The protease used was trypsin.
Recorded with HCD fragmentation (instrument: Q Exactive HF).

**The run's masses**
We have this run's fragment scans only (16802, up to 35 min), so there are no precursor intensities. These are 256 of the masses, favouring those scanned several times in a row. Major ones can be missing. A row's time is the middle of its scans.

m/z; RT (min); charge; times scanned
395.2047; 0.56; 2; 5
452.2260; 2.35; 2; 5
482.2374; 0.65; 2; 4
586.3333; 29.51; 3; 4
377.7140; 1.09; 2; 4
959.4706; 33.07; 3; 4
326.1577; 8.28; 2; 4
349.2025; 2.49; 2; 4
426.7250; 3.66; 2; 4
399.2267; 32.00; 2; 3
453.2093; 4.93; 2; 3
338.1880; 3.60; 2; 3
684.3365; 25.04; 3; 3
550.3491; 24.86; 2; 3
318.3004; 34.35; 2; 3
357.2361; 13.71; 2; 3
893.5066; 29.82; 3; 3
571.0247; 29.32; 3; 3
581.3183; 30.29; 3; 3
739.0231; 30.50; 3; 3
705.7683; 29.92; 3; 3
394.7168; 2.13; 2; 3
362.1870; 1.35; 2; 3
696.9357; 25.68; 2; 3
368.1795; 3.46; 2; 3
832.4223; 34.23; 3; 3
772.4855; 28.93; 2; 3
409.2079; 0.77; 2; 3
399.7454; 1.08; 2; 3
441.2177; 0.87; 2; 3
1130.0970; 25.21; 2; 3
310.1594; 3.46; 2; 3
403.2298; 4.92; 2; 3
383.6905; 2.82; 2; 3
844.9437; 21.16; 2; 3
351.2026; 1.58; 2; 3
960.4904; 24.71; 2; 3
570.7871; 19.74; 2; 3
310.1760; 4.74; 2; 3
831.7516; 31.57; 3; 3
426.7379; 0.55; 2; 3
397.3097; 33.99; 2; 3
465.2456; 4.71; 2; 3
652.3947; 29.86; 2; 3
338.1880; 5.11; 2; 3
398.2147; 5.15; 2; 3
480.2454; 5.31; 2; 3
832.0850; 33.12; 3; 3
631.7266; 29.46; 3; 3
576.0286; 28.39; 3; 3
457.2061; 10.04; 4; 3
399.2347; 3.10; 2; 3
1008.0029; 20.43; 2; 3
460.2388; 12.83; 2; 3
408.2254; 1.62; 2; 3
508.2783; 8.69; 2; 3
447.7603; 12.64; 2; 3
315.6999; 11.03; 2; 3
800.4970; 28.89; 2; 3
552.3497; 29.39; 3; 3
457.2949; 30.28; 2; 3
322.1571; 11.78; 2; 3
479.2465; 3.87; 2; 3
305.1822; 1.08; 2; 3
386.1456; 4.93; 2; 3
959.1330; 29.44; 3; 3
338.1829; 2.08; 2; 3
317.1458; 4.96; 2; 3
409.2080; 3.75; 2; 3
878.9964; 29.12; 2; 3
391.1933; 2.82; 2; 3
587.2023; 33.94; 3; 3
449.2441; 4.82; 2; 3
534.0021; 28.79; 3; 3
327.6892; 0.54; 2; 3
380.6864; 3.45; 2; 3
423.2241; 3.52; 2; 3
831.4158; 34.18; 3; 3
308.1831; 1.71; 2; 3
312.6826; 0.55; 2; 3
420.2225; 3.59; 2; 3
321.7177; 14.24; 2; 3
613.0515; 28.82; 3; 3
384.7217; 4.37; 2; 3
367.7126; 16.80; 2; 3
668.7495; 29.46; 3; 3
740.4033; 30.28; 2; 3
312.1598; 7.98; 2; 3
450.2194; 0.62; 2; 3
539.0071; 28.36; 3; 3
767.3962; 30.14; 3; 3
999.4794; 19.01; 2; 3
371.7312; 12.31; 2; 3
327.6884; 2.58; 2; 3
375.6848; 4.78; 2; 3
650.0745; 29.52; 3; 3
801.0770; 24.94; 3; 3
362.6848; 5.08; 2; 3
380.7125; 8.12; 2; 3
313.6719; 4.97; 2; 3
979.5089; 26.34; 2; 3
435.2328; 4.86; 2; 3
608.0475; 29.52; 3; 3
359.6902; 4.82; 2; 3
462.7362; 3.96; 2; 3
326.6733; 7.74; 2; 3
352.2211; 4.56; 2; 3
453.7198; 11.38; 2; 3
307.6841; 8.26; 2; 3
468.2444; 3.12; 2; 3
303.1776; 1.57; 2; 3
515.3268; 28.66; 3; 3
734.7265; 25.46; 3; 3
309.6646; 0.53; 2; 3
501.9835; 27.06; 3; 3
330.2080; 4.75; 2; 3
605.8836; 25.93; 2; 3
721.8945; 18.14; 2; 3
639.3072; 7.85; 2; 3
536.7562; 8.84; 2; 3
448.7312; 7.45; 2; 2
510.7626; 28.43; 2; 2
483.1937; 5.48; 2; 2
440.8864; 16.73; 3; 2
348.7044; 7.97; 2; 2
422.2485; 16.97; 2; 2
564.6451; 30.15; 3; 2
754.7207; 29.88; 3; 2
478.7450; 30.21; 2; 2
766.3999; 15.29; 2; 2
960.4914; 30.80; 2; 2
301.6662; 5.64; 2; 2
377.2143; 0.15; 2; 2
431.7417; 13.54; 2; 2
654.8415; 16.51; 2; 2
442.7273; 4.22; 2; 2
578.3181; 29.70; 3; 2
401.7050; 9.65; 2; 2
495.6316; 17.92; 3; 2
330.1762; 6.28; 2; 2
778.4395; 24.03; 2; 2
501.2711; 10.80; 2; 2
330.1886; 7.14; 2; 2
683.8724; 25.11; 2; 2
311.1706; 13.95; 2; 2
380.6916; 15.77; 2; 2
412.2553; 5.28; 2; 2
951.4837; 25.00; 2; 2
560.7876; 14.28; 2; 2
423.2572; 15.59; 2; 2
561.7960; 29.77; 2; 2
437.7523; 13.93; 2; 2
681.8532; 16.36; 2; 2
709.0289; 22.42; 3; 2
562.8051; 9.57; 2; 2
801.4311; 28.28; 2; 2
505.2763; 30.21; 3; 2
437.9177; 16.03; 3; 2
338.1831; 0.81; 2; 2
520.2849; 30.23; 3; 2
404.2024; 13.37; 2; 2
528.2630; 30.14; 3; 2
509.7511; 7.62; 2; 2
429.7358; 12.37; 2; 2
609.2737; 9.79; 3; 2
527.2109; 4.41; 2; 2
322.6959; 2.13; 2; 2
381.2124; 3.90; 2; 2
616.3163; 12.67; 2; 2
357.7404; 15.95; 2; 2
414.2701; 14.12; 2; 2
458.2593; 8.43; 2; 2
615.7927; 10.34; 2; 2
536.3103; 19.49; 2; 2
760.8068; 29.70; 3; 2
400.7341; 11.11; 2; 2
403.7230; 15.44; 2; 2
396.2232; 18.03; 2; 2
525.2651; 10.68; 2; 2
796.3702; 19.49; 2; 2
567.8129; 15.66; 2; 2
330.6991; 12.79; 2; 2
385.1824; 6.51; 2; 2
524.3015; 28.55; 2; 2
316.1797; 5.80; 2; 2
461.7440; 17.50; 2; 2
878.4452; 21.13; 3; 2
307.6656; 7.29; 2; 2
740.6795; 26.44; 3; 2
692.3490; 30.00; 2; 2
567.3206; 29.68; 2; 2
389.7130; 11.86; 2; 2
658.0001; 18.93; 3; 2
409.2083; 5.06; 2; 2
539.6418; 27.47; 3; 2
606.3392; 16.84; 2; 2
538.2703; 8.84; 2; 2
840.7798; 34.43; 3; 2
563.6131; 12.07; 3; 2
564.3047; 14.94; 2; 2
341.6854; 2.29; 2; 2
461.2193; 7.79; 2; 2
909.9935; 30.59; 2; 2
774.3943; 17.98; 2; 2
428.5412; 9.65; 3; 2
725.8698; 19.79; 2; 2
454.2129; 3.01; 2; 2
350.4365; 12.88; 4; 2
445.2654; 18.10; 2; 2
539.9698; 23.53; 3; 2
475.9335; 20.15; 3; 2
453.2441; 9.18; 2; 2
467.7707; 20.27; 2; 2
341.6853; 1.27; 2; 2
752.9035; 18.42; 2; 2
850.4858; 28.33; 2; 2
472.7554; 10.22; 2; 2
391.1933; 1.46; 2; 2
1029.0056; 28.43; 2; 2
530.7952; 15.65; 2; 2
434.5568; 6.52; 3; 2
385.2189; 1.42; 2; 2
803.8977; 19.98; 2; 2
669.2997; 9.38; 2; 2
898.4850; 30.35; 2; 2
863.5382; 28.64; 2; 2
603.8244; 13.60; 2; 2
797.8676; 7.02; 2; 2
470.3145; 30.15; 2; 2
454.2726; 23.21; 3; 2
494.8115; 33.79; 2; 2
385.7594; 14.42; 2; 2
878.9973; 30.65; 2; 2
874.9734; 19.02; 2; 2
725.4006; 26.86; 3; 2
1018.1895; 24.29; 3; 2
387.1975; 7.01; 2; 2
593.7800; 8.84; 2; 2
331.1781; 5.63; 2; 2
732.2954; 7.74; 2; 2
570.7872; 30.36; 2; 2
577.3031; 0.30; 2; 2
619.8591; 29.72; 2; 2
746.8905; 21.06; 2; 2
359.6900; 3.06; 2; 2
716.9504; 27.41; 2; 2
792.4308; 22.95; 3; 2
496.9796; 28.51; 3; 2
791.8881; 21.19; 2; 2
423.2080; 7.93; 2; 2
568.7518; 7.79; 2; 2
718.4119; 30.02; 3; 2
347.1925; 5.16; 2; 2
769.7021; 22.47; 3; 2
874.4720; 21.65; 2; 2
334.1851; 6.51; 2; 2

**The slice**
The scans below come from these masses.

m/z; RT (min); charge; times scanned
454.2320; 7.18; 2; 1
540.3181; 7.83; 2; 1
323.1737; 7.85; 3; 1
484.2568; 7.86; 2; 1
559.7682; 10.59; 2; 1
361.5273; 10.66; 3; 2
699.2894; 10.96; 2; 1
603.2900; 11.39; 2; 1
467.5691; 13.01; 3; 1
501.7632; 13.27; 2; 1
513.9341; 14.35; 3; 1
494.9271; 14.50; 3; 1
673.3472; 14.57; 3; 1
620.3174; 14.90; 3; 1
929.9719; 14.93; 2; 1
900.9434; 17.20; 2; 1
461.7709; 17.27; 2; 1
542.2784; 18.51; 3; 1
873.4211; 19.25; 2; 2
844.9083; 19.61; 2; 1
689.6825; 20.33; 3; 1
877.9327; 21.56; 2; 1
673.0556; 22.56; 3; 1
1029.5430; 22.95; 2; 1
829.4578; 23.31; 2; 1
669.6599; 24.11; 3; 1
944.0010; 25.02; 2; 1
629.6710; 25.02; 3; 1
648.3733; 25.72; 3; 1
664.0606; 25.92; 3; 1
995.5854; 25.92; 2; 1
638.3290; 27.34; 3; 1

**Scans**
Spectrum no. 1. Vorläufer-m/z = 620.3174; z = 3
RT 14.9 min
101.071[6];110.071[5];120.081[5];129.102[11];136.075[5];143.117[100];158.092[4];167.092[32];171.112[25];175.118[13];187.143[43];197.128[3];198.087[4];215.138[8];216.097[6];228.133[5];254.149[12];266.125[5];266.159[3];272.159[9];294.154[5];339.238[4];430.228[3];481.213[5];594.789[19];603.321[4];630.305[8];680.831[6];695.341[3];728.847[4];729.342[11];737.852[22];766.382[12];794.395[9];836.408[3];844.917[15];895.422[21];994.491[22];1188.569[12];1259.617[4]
Putative peptide: GITINTAH(cam)VEYNSNIR (75%)
What each peak is:
  143.117 a2+
  187.143 internal IT-CO
  171.112 b2+
  737.852 y12++
  994.491 y8+
  895.422 y7+
  594.789 y9++
  844.917 y14++
  175.118 y1+
  254.149 b3-H2O+
  766.382 y6+
  1188.569 y9+
  272.159 b3+
  794.395 y13++
  630.305 y10++
  215.138 internal IT
  216.097 internal NT
  680.831 y11++
  136.075 imm. Y
  481.213 internal NTAH(cam)
  266.125 internal AH(cam)
  110.071 imm. H
  294.154 internal H(cam)V
  228.133 internal IN
  1259.617 y10+
  728.847 y12-H2O++
  603.321 y5+
  198.087 internal NT-H2O
  158.092 y1-NH3+
  836.408 y14-NH3++
  430.228 internal TINT
  266.159 internal H(cam)V-CO
  197.128 internal IT-H2O

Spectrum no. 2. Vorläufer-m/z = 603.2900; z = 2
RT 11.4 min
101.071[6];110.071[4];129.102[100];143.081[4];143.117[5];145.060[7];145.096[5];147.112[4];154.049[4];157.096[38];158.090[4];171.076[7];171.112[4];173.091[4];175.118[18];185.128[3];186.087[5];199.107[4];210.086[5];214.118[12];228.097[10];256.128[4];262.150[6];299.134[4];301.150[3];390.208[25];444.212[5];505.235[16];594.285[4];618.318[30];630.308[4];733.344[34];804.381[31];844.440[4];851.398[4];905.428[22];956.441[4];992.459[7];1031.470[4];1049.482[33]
Putative peptide: GVGSTADLDQSR (99%)
What each peak is:
  129.102 a2+
  157.096 b2+
  733.344 y6+
  1049.482 y10+
  804.381 y7+
  618.318 y5+
  390.208 y3+
  905.428 y8+
  175.118 y1+
  505.235 y4+
  214.118 b3+
  992.459 y9+
  145.060 internal GS
  262.150 y2+
  101.071 imm. Q
  444.212 y8-H2O++
  145.096 internal TA-CO
  594.285 p-H2O++
  173.091 internal TA
  158.090 y1-NH3+
  301.150 b4+

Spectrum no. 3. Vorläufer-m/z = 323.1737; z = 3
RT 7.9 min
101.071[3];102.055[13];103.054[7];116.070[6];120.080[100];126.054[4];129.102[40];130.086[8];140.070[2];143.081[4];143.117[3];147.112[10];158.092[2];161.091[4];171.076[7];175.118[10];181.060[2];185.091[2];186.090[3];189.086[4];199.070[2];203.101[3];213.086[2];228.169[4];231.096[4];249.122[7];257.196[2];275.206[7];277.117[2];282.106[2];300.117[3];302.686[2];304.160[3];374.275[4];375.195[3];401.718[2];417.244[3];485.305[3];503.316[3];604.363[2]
Putative peptide: FESTEVKK (99%)
What each peak is:
  120.080 imm. F
  129.102 y1-H2O+
  102.055 imm. E
  147.112 y1+
  130.086 y1-NH3+
  275.206 y2+
  171.076 internal ST-H2O
  249.122 a2+
  374.275 y3+
  231.096 internal TE
  189.086 internal ST
  161.091 internal ST-CO
  228.169 internal VK
  503.316 y4+
  203.101 internal TE-CO
  485.305 y4-H2O+
  604.363 y5+
  257.196 y2-H2O+
  213.086 internal TE-H2O
  302.686 y5++
  277.117 b2+
  401.718 y7-H2O++

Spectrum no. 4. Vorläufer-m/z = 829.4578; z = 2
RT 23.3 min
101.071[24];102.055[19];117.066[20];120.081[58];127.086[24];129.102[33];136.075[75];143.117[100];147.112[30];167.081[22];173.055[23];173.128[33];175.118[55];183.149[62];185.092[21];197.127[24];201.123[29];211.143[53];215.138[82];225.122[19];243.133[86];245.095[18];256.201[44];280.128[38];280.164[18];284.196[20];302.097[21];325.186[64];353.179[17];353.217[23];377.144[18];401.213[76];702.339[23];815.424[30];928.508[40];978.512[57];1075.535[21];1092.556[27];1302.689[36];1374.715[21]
Putative peptide: ELLPLNPLYSEELK (90%)
What each peak is:
  243.133 b2+
  215.138 a2+
  136.075 imm. Y
  325.186 internal PLN
  978.512 y8+
  1302.689 y11+
  129.102 y1-H2O+
  147.112 y1+
  1092.556 y9+
  1075.535 y9-NH3+
  102.055 a1+
  225.122 b2-H2O+

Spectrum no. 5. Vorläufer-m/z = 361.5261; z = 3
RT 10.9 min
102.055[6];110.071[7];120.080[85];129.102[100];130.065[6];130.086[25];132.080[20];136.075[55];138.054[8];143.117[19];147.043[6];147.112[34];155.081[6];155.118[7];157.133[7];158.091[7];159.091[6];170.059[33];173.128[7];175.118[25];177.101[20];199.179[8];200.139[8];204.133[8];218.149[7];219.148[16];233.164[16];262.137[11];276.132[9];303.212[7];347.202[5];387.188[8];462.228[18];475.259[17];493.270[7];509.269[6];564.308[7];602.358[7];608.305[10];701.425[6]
Putative peptide: YAM(ox)VADIKR (98%)
What each peak is:
  136.075 imm. Y
  175.118 y1+
  200.139 y3-NH3++
  303.212 y2+
  602.358 y5+
  158.091 y1-NH3+
  701.425 y6+

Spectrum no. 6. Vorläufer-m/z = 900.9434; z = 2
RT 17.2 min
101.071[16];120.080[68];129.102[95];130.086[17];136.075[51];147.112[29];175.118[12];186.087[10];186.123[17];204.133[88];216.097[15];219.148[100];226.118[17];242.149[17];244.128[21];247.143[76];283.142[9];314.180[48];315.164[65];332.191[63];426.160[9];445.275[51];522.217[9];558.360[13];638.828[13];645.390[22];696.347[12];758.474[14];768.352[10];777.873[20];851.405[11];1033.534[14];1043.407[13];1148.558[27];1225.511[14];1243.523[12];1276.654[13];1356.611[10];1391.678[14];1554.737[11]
Putative peptide: VFYDKDC(cam)DLSIIQGK (99%)
What each peak is:
  219.148 a2+
  129.102 y1-H2O+
  204.133 y2+
  247.143 b2+
  120.080 imm. F
  315.164 y3-NH3+
  332.191 y3+
  445.275 y4+
  136.075 imm. Y
  314.180 y3-H2O+
  147.112 y1+
  1148.558 y10+
  645.390 y6+
  244.128 internal DK
  777.873 y13++
  130.086 y1-NH3+
  186.123 y2-H2O+
  242.149 internal IQ
  101.071 imm. Q
  758.474 y7+
  1225.511 b10-H2O+
  1033.534 y9+
  1391.678 y12+
  1276.654 y11+
  638.828 y11++
  558.360 y5+
  1043.407 b8+
  696.347 y12++
  1243.523 b10+
  851.405 y14++
  1554.737 y13+
  768.352 b6+
  1356.611 b11+
  186.087 internal QG
  522.217 internal YDKD

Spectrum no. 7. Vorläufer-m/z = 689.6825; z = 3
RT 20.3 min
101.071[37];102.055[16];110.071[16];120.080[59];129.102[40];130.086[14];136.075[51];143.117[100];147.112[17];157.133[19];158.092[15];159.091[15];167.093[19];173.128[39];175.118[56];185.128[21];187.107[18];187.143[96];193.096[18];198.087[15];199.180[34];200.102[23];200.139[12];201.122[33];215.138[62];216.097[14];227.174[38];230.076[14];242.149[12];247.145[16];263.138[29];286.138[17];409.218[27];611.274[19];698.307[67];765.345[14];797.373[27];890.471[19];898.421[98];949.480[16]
Putative peptide: TLAQQALENTVTVSSDAYR (90%)
What each peak is:
  898.421 y8+
  187.143 a2+
  698.307 y6+
  215.138 b2+
  175.118 y1+
  136.075 imm. Y
  173.128 internal TV-CO
  101.071 imm. Q
  201.122 internal TV
  409.218 y3+
  797.373 y7+
  200.102 internal AQ
  185.128 internal LA
  611.274 y5+
  157.133 internal LA-CO
  187.107 internal VS
  102.055 imm. E
  158.092 y1-NH3+
  198.087 internal NT-H2O
  216.097 internal NT

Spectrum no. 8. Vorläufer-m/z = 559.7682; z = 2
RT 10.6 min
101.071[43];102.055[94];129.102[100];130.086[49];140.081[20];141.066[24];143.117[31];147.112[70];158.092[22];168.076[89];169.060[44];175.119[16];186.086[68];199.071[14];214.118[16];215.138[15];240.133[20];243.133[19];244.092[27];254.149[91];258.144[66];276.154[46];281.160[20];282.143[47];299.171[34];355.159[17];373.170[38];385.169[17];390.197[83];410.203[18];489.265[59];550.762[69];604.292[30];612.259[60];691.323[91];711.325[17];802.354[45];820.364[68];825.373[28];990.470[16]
Putative peptide: QGIESDVNEK (99%)
What each peak is:
  129.102 y1-H2O+
  102.055 imm. E
  691.323 y6+
  168.076 b2-H2O+
  390.197 y3+
  147.112 y1+
  550.762 p-H2O++
  820.364 y7+
  186.086 b2+
  258.144 y2-H2O+
  612.259 b6-H2O+
  489.265 y4+
  130.086 y1-NH3+
  282.143 b3-NH3+
  276.154 y2+
  802.354 y7-H2O+
  169.060 b2-NH3+
  101.071 a1+
  373.170 y3-NH3+
  299.171 b3+
  604.292 y5+
  825.373 b8-H2O+
  244.092 internal NE
  158.092 a2+
  281.160 b3-H2O+
  243.133 internal IE
  410.203 b4-H2O+
  711.325 b7-H2O+
  214.118 internal VN
  990.470 y9+
  215.138 internal IE-CO

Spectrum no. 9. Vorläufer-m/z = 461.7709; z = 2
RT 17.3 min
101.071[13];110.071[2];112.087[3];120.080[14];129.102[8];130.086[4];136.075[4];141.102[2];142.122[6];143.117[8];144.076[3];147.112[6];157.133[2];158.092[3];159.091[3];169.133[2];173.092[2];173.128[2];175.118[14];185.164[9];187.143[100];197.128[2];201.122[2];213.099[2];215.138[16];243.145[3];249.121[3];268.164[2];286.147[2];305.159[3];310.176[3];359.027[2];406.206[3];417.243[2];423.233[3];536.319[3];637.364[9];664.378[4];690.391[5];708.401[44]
Putative peptide: TIATLTFR (99%)
What each peak is:
  187.143 a2+
  708.401 y6+
  215.138 b2+
  175.118 y1+
  120.080 imm. F
  637.364 y5+
  690.391 y6-H2O+
  536.319 y4+
  423.233 y3+
  406.206 y3-NH3+
  305.159 y2-NH3+
  158.092 y1-NH3+
  249.121 internal TF
  112.087 imm. R-NH3
  268.164 b3-H2O+
  197.128 b2-H2O+
  173.092 internal AT

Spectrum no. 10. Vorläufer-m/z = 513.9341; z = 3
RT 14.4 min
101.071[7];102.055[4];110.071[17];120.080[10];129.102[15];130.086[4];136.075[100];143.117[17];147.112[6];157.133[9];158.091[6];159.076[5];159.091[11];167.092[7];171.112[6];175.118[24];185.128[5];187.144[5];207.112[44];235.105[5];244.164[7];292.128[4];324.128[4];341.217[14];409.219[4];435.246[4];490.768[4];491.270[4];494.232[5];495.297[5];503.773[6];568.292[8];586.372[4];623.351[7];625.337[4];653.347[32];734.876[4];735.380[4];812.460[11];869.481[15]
Putative peptide: AYGIEHPE(cam)AGVALR (50%) or AYGIEH(cam)PEAGVALR (20%)
What each peak is for the leading candidate:
  136.075 imm. Y
  207.112 a2+
  653.347 y12++
  175.118 y1+
  110.071 imm. H
  143.117 internal GI-CO
  869.481 y8+
  341.217 internal GVAL
  157.133 internal AL-CO
  568.292 y10++
  503.773 y9++
  158.091 y1-NH3+
  171.112 internal GI
  235.105 b2+
  185.128 internal AL
  292.128 b3+
  735.380 y13++ M+1
  102.055 imm. E
  734.876 y13++
  435.246 y8++

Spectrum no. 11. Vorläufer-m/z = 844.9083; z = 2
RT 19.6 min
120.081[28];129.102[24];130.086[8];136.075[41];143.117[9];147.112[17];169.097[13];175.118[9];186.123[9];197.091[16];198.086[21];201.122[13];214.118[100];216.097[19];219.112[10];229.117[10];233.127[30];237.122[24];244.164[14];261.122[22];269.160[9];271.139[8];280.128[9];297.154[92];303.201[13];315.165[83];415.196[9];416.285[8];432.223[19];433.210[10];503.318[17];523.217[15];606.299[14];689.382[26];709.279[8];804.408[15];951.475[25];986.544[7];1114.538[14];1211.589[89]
Putative peptide: VNTYPYFDGESLGVK (99%)
What each peak is:
  214.118 b2+
  297.154 b3-H2O+
  1211.589 y11+
  315.165 b3+
  136.075 imm. Y
  233.127 internal YP-CO
  120.081 imm. F
  689.382 y7+
  951.475 y9+
  129.102 y1-H2O+
  261.122 internal YP
  198.086 internal NT-H2O
  216.097 internal NT
  503.318 y5+
  147.112 y1+
  197.091 b2-NH3+
  523.217 internal PYFD
  804.408 y8+
  606.299 y11++
  1114.538 y10+
  303.201 y3+
  201.122 internal SL
  186.123 a2+
  130.086 y1-NH3+
  709.279 internal PYFDGE
  416.285 y4+

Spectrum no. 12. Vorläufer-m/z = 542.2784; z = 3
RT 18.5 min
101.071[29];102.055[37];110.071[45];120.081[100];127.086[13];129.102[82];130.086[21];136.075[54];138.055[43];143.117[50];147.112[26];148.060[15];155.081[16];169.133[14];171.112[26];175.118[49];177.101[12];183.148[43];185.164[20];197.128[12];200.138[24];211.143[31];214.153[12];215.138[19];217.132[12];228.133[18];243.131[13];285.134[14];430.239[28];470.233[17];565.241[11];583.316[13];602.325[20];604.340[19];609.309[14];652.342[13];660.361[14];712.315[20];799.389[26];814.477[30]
Putative peptide: unknown

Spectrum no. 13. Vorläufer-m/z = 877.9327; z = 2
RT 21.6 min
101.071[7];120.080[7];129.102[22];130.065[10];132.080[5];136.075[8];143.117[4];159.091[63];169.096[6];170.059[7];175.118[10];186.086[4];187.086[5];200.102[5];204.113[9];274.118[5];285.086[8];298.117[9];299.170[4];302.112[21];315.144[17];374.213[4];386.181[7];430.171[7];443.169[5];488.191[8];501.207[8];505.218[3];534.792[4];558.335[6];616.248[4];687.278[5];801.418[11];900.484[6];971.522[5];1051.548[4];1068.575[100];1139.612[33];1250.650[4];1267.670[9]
Putative peptide: WDWQAPAVNEALQAR (99%)
What each peak is:
  1068.575 y10+
  159.091 imm. W
  1139.612 y11+
  302.112 b2+
  315.144 internal WQ
  801.418 y7+
  175.118 y1+
  1267.670 y12+
  488.191 b3+
  501.207 internal DWQA
  430.171 internal DWQ
  386.181 internal WQA
  101.071 imm. Q
  169.096 internal AP
  900.484 y8+
  558.335 y5+
  274.118 a2+
  971.522 y9+
  200.102 internal QA
  1051.548 y10-NH3+
  1250.650 y12-NH3+
  616.248 b4+
  534.792 y10++
  374.213 y3+

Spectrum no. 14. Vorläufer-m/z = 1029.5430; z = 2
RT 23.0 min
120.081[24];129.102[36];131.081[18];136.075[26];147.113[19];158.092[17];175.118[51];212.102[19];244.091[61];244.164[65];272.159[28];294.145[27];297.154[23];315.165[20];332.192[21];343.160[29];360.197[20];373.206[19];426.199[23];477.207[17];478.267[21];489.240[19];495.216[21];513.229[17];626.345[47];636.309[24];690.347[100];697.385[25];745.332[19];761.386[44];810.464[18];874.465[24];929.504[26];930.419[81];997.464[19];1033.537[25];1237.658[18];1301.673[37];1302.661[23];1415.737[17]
Putative peptide: ENVTSIIGN(deam)GVVLAPDALM(ox)K (85%)
What each peak is:
  690.347 y6+
  244.091 b2+
  626.345 y6-CH4SO+
  761.386 y7+
  1301.673 y13+
  129.102 y1-H2O+
  343.160 b3+
  294.145 y2+
  697.385 y7-CH4SO+
  874.465 y8+
  426.199 b4-H2O+
  478.267 y4+
  315.165 a3+
  147.113 y1+
  810.464 y8-CH4SO+
  513.229 b5-H2O+

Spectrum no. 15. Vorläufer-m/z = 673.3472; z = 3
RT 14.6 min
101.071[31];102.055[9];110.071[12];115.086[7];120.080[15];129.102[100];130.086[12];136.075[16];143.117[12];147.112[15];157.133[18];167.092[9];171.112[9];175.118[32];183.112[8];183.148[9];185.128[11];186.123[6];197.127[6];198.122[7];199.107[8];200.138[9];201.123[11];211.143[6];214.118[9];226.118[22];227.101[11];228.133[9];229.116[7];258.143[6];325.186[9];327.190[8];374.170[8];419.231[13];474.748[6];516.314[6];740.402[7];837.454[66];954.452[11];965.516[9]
Putative peptide: LPQVEGTGGDVQPSHELVR (90%)
What each peak is:
  837.454 y7+
  175.118 y1+
  101.071 imm. Q
  419.231 y7++
  110.071 imm. H
  954.452 b10+
  102.055 imm. E
  325.186 internal PQV
  183.148 a2+
  965.516 y8+
  327.190 y5++
  740.402 y6+
  211.143 b2+
  516.314 y4+
  474.748 y8-NH3++

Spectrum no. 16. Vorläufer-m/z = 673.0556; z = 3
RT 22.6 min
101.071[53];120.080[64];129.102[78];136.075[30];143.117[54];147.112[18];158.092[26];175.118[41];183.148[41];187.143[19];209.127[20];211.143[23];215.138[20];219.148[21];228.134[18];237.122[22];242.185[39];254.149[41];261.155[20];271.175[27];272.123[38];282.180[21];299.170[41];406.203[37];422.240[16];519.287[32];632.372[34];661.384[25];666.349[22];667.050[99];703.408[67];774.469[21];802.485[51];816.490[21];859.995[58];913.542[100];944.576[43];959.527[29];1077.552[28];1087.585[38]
Putative peptide: (cam)-QLDIRPPVQPLALLSGSR (60%)
What each peak is:
  913.542 y9+
  667.050 p-H2O+++
  703.408 y7+
  859.995 y16++
  101.071 imm. Q
  802.485 y15++
  183.148 internal PL-CO
  175.118 y1+
  299.170 b2+
  1087.585 b9-NH3+
  406.203 y4+
  632.372 y6+
  519.287 y5+
  959.527 b8-NH3+
  271.175 a2+
  158.092 a1+
  211.143 internal PL
  666.349 b5-NH3+
  282.180 internal PLA
  816.490 y8+
  228.134 internal VQ
  422.240 internal PPVQ

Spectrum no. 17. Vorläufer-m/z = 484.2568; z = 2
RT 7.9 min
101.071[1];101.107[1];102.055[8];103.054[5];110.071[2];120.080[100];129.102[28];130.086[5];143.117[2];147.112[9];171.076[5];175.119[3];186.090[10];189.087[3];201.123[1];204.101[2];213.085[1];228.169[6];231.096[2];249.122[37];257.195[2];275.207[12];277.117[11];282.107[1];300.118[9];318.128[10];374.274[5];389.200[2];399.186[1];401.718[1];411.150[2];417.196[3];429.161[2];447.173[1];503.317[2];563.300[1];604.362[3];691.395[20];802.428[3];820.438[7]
The same neutral mass as scan 3, at another charge and at about the same time. Recurring here: scan 3's b2+, y1+, y2+, y3+, y4+ and y5+.
Putative peptide: FESTEVKK (99%)
What each peak is:
  120.080 imm. F
  249.122 a2+
  129.102 y1-H2O+
  691.395 y6+
  275.207 y2+
  277.117 b2+
  318.128 internal EST
  147.112 y1+
  300.118 internal EST-H2O
  102.055 imm. E
  820.438 y7+
  228.169 internal VK
  130.086 y1-NH3+
  171.076 internal ST-H2O
  374.274 y3+
  604.362 y5+
  802.428 y7-H2O+
  417.196 internal STEV
  189.087 internal ST
  257.195 y2-H2O+
  503.317 y4+
  231.096 internal TE
  401.718 y7-H2O++
  213.085 internal TE-H2O
  101.107 imm. K
  447.173 internal ESTE

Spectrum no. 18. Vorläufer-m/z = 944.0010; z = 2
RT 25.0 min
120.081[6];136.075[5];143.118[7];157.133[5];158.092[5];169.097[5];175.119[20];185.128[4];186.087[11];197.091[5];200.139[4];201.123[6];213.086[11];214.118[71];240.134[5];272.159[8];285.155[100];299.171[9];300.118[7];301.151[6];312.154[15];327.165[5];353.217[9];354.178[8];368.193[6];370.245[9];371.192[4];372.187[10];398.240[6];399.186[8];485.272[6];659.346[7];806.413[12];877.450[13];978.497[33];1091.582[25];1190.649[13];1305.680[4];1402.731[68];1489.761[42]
Putative peptide: VNAISPDVITAFNAALDR (99%)
What each peak is:
  285.155 b3+
  214.118 b2+
  1402.731 y13+
  1489.761 y14+
  978.497 y9+
  1091.582 y10+
  175.119 y1+
  312.154 internal PDV
  877.450 y8+
  1190.649 y11+
  806.413 y7+
  186.087 internal NA
  213.086 internal PD
  370.245 a4+
  299.171 internal NAI
  272.159 internal AIS
  399.186 internal SPDV
  659.346 y6+
  300.118 internal SPD
  201.123 internal IS
  398.240 b4+
  485.272 b5+
  120.081 imm. F
  197.091 b2-NH3+
  158.092 y1-NH3+
  157.133 internal AI-CO
  185.128 internal AI
  371.192 internal AALD
  1305.680 y12+

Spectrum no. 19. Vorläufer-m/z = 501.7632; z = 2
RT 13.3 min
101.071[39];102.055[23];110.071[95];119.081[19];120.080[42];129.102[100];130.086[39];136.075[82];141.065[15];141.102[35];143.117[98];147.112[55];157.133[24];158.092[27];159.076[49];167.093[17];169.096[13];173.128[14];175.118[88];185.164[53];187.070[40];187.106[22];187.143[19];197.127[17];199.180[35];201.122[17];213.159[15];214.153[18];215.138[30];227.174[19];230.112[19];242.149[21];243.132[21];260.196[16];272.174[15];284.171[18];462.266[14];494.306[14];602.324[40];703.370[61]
Putative peptide: DALTGEQIR (80%)
What each peak is:
  175.118 y1+
  703.370 y6+
  159.076 a2+
  602.324 y5+
  187.070 b2+
  101.071 imm. Q
  158.092 y1-NH3+
  102.055 imm. E

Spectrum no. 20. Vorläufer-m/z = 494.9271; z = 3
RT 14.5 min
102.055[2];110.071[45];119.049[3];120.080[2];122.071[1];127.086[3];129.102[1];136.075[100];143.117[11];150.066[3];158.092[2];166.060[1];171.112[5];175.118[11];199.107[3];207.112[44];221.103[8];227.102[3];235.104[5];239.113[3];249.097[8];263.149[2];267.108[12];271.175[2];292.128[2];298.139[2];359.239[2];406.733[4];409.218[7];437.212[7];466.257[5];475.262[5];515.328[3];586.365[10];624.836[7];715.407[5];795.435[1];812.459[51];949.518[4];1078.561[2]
Putative peptide: AYGIEHPEAGVALR (99%)
What each peak is:
  136.075 imm. Y
  812.459 y8+
  110.071 imm. H
  207.112 a2+
  267.108 internal EH
  143.117 internal GI-CO
  175.118 y1+
  586.365 y6+
  249.097 internal EH-H2O
  437.212 internal GIEH
  624.836 y12++
  171.112 internal GI
  466.257 y9-H2O++
  475.262 y9++
  715.407 y7+
  235.104 b2+
  406.733 y8++
  949.518 y9+
  239.113 internal EH-CO
  227.102 internal PE
  515.328 y5+
  199.107 internal PE-CO
  359.239 y3+
  1078.561 y10+
  292.128 b3+
  298.139 internal PEA
  102.055 imm. E
  271.175 y2-NH3+
  158.092 y1-NH3+
  795.435 y8-NH3+

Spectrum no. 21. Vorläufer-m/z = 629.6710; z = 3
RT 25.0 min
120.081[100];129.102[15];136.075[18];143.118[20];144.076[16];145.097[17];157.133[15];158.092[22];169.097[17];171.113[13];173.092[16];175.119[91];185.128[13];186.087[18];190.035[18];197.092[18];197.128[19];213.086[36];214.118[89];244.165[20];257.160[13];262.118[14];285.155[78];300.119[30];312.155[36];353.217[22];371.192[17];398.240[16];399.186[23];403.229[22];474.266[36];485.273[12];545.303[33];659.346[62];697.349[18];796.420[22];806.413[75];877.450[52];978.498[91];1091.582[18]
The same neutral mass as scan 18, at another charge and at about the same time. Shared peaks include that scan's b4+, b5+, y1+, y6+, y7+, y8+, y9+ and y10+.
Putative peptide: VNAISPDVITAFNAALDR (99%)
What each peak is:
  120.081 imm. F
  175.119 y1+
  978.498 y9+
  214.118 b2+
  285.155 b3+
  806.413 y7+
  659.346 y6+
  877.450 y8+
  213.086 internal PD
  474.266 y4+
  312.155 internal PDV
  545.303 y5+
  300.119 internal SPD
  399.186 internal SPDV
  403.229 y3+
  158.092 y1-NH3+
  796.420 b8+
  186.087 internal NA
  1091.582 y10+
  697.349 b7+
  197.092 b2-NH3+
  371.192 internal AALD
  145.097 internal TA-CO
  173.092 internal TA
  398.240 b4+
  157.133 internal AI-CO
  262.118 internal FN
  257.160 a3+
  185.128 internal AI
  485.273 b5+

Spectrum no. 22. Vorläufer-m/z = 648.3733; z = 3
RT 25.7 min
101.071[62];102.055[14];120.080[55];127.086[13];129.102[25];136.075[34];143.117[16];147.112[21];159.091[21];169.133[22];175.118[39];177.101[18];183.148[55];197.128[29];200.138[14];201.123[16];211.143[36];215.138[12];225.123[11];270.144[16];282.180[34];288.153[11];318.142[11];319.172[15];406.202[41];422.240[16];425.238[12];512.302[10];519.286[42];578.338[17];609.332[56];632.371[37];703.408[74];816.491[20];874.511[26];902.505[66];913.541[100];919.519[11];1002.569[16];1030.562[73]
Putative peptide: (pyro)-QLDIRPPVQPLALLSGSR (99%)
What each peak is:
  913.541 y9+
  703.408 y7+
  1030.562 b9+
  902.505 b8+
  101.071 imm. Q
  609.332 b5+
  183.148 internal PL-CO
  519.286 y5+
  406.202 y4+
  175.118 y1+
  632.371 y6+
  211.143 internal PL
  282.180 internal PLA
  197.128 a2+
  874.511 a8+
  816.491 y8+
  422.240 internal PPVQ
  201.123 internal LS
  1002.569 a9+
  319.172 y3+
  225.123 b2+
  512.302 y10-H2O++

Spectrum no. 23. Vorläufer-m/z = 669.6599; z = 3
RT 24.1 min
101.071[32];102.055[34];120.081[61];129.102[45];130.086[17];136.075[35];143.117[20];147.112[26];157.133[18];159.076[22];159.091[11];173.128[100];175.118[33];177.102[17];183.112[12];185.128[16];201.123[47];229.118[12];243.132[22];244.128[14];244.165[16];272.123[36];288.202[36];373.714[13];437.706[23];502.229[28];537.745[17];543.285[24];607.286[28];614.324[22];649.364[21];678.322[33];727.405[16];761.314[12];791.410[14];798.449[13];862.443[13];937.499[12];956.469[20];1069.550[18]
Putative peptide: NNM(ox)GNTLLEAAALAGM(ox)DLR (90%)
What each peak is:
  288.202 y2+
  102.055 imm. E
  678.322 y6+
  175.118 y1+
  607.286 y5+
  543.285 y5-CH4SO+
  614.324 y6-CH4SO+
  727.405 y7-CH4SO+
  791.410 y7+
  862.443 y8+
  798.449 y8-CH4SO+

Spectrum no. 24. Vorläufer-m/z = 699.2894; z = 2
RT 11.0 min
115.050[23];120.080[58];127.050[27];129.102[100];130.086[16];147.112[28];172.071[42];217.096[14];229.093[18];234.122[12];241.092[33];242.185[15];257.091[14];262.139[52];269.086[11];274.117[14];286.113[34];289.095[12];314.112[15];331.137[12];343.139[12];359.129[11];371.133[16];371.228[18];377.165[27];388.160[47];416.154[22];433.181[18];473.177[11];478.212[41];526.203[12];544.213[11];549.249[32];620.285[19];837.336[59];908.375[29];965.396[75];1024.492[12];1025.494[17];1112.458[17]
Putative peptide: GGGNFGAGC(cam)AATDDK (99%)
What each peak is:
  129.102 y1-H2O+
  965.396 y10+
  837.336 y8+
  120.080 imm. F
  262.139 y2+
  172.071 b3+
  478.212 y4+
  286.113 b4+
  549.249 y5+
  908.375 y9+
  147.112 y1+
  377.165 y3+
  115.050 b2+
  416.154 b5-NH3+
  620.285 y6+
  229.093 internal GGN
  433.181 b5+
  1112.458 y11+
  130.086 y1-NH3+
  289.095 internal AGC(cam)
  473.177 b6-NH3+
  544.213 b7-NH3+
  269.086 b4-NH3+

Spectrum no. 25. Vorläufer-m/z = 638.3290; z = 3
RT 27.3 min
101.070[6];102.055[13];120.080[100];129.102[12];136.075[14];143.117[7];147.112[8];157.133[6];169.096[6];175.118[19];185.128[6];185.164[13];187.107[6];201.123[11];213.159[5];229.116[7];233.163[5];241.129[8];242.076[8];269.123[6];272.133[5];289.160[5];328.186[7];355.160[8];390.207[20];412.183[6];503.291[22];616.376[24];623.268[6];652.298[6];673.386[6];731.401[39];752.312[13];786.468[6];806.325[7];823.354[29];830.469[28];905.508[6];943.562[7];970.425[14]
Putative peptide: (cam)-NPPAGEEAFLVDLITNR (65%)
What each peak is:
  120.080 imm. F
  731.401 y6+
  823.354 b8+
  830.469 y7+
  616.376 y5+
  503.291 y4+
  390.207 y3+
  175.118 y1+
  970.425 b9+
  102.055 imm. E
  752.312 b7+
  185.164 internal LV-CO
  201.123 internal DL-CO
  241.129 a2+
  355.160 internal PAGE
  806.325 b8-NH3+
  229.116 internal DL
  328.186 internal LVD
  269.123 b2+
  169.096 internal PA
  213.159 internal LV
  272.133 y2-NH3+
  289.160 y2+

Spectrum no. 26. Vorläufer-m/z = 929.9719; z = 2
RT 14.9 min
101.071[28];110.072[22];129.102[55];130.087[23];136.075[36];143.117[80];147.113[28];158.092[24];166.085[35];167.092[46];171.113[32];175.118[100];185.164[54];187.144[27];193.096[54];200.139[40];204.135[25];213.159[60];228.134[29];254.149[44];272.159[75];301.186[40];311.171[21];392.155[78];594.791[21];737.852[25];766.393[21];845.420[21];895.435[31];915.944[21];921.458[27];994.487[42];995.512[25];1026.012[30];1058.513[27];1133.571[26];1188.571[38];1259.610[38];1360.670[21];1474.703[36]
Putative peptide: GITINTAH(cam)VEYNSNIR (90%)
What each peak is:
  175.118 y1+
  143.117 a2+
  272.159 b3+
  254.149 b3-H2O+
  994.487 y8+
  200.139 internal IN-CO
  1259.610 y10+
  1188.571 y9+
  136.075 imm. Y
  1474.703 y12+
  171.113 b2+
  895.435 y7+
  228.134 internal IN
  921.458 p-NH3++
  737.852 y12++
  158.092 y1-NH3+
  110.072 imm. H
  766.393 y6+
  1360.670 y11+
  594.791 y9++

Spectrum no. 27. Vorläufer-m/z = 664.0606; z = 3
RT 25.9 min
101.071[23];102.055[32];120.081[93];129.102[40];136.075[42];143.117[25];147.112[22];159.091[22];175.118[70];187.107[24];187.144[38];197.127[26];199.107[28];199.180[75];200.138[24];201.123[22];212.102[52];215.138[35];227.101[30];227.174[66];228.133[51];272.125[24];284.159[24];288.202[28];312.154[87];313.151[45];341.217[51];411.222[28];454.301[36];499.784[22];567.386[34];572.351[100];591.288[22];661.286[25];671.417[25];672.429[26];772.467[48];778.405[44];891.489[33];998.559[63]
Putative peptide: LLINLLPNTPETVGILNR (90%)
What each peak is:
  572.351 y5+
  199.180 a2+
  175.118 y1+
  227.174 b2+
  998.559 y9+
  341.217 internal LIN
  772.467 y7+
  313.151 internal PNT
  454.301 b4+
  567.386 b5+
  102.055 imm. E
  671.417 y6+
  499.784 y9++

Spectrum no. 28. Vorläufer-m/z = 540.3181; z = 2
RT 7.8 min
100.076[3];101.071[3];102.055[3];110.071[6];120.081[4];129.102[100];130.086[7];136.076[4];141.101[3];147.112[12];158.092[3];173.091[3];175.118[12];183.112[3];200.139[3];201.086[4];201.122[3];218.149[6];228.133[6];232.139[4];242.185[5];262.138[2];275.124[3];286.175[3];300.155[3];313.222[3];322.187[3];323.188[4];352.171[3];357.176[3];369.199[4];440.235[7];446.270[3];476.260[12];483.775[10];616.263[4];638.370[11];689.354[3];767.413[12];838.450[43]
Putative peptide: IKAEVVAHGR (99%)
What each peak is:
  838.450 y8+
  175.118 y1+
  767.413 y7+
  638.370 y6+
  483.775 y9++
  440.235 y4+
  110.071 imm. H
  242.185 b2+
  369.199 y3+
  232.139 y2+
  158.092 y1-NH3+
  313.222 b3+
  352.171 y3-NH3+
  300.155 internal AEV
  102.055 imm. E

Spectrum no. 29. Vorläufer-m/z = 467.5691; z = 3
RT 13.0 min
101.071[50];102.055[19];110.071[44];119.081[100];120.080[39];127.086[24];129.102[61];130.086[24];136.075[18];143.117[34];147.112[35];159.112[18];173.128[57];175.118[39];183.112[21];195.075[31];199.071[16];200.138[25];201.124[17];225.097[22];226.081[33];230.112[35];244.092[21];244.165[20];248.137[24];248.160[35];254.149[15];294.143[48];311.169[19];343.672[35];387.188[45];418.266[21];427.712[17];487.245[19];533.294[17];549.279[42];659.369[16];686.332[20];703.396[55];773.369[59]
Putative peptide: ENIATVSHC(cam)ITR (99%)
What each peak is:
  773.369 y6+
  387.188 y6++
  110.071 imm. H
  549.279 y4+
  175.118 y1+
  343.672 y5++
  226.081 b2-H2O+
  244.092 b2+
  686.332 y5+
  487.245 y8++
  102.055 a1+

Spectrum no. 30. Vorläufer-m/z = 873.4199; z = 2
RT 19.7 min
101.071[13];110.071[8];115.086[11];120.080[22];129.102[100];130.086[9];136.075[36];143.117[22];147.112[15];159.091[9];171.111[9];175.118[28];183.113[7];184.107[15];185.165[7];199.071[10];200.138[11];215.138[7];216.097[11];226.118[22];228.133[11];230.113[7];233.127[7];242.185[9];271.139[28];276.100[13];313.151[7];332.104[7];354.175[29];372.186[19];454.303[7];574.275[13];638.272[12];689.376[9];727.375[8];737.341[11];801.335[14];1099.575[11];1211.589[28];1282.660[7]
Putative peptide: (cam)-VNTYPYFDGESLGVK (40%)
What each peak is:
  129.102 a1+
  136.075 imm. Y
  354.175 b3-H2O+
  1211.589 y11+
  271.139 b2+
  143.117 internal LG-CO
  120.080 imm. F
  372.186 b3+
  147.112 y1+
  216.097 internal NT
  130.086 y1-NH3+
  171.111 internal LG
  689.376 y7+

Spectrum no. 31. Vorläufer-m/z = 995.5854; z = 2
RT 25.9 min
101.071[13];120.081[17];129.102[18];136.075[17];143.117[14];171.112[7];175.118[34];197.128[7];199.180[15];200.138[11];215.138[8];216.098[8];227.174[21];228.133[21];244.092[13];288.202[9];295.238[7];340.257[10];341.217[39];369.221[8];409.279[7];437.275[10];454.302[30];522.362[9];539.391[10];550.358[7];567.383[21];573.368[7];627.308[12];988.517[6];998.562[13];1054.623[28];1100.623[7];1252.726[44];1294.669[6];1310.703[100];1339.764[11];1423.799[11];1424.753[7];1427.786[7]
The same neutral mass as scan 27, in a different charge state and at about the same time. Shared peaks include that scan's b2+, b4+, b5+, y1+ and y9+.
Putative peptide: LLINLLPNTPETVGILNR (90%)
What each peak is:
  1310.703 y12+
  341.217 internal LIN
  175.118 y1+
  454.302 b4+
  567.383 b5+
  227.174 b2+
  228.133 internal IN
  199.180 a2+
  143.117 internal GI-CO
  998.562 y9+
  1423.799 y13+
  200.138 internal IN-CO
  437.275 b4-NH3+
  340.257 b3+
  539.391 a5+
  216.098 internal NT
  550.358 b5-NH3+
  171.112 internal GI

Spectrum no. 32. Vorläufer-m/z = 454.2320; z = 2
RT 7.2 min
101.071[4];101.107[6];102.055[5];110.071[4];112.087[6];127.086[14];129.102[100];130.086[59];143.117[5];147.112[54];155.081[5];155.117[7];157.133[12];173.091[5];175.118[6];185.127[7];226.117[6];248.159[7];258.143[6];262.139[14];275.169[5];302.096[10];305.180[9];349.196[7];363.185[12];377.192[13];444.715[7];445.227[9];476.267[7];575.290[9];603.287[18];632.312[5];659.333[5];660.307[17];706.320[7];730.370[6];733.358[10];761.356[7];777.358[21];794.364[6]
Putative peptide: KADDLTDK at M+2 (90%)
What each peak is:
  129.102 y1-H2O+
  130.086 y1-NH3+
  147.112 y1+
  777.358 y7+
  262.139 y2+
  363.185 y3+
  302.096 internal ADD
  476.267 y4+
  706.320 y6+
  444.715 p-NH3++
  101.107 a1+

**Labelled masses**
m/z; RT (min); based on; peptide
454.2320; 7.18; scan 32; KADDLTDK at M+2
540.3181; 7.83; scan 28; IKAEVVAHGR
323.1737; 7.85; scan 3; FESTEVKK
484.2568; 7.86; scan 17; FESTEVKK
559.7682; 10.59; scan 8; QGIESDVNEK
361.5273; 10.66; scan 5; YAM(ox)VADIKR
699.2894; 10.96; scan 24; GGGNFGAGC(cam)AATDDK
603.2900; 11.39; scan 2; GVGSTADLDQSR
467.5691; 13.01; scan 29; ENIATVSHC(cam)ITR
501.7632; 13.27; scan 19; DALTGEQIR (uncertain)
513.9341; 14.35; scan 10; AYGIEHPE(cam)AGVALR (uncertain)
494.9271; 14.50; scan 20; AYGIEHPEAGVALR
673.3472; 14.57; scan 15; LPQVEGTGGDVQPSHELVR
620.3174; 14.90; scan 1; GITINTAH(cam)VEYNSNIR (uncertain)
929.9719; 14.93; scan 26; GITINTAH(cam)VEYNSNIR
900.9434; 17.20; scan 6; VFYDKDC(cam)DLSIIQGK
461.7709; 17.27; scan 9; TIATLTFR
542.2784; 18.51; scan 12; unlabelled
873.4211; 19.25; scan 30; (cam)-VNTYPYFDGESLGVK (only a guess)
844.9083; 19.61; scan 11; VNTYPYFDGESLGVK
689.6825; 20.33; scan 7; TLAQQALENTVTVSSDAYR
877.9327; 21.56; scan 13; WDWQAPAVNEALQAR
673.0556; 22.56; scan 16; (cam)-QLDIRPPVQPLALLSGSR (uncertain)
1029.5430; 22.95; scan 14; ENVTSIIGN(deam)GVVLAPDALM(ox)K
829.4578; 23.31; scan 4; ELLPLNPLYSEELK
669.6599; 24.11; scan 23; NNM(ox)GNTLLEAAALAGM(ox)DLR
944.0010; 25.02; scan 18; VNAISPDVITAFNAALDR
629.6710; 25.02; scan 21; VNAISPDVITAFNAALDR
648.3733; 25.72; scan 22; (pyro)-QLDIRPPVQPLALLSGSR
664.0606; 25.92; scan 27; LLINLLPNTPETVGILNR
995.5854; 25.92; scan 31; LLINLLPNTPETVGILNR
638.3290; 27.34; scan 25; (cam)-NPPAGEEAFLVDLITNR (uncertain)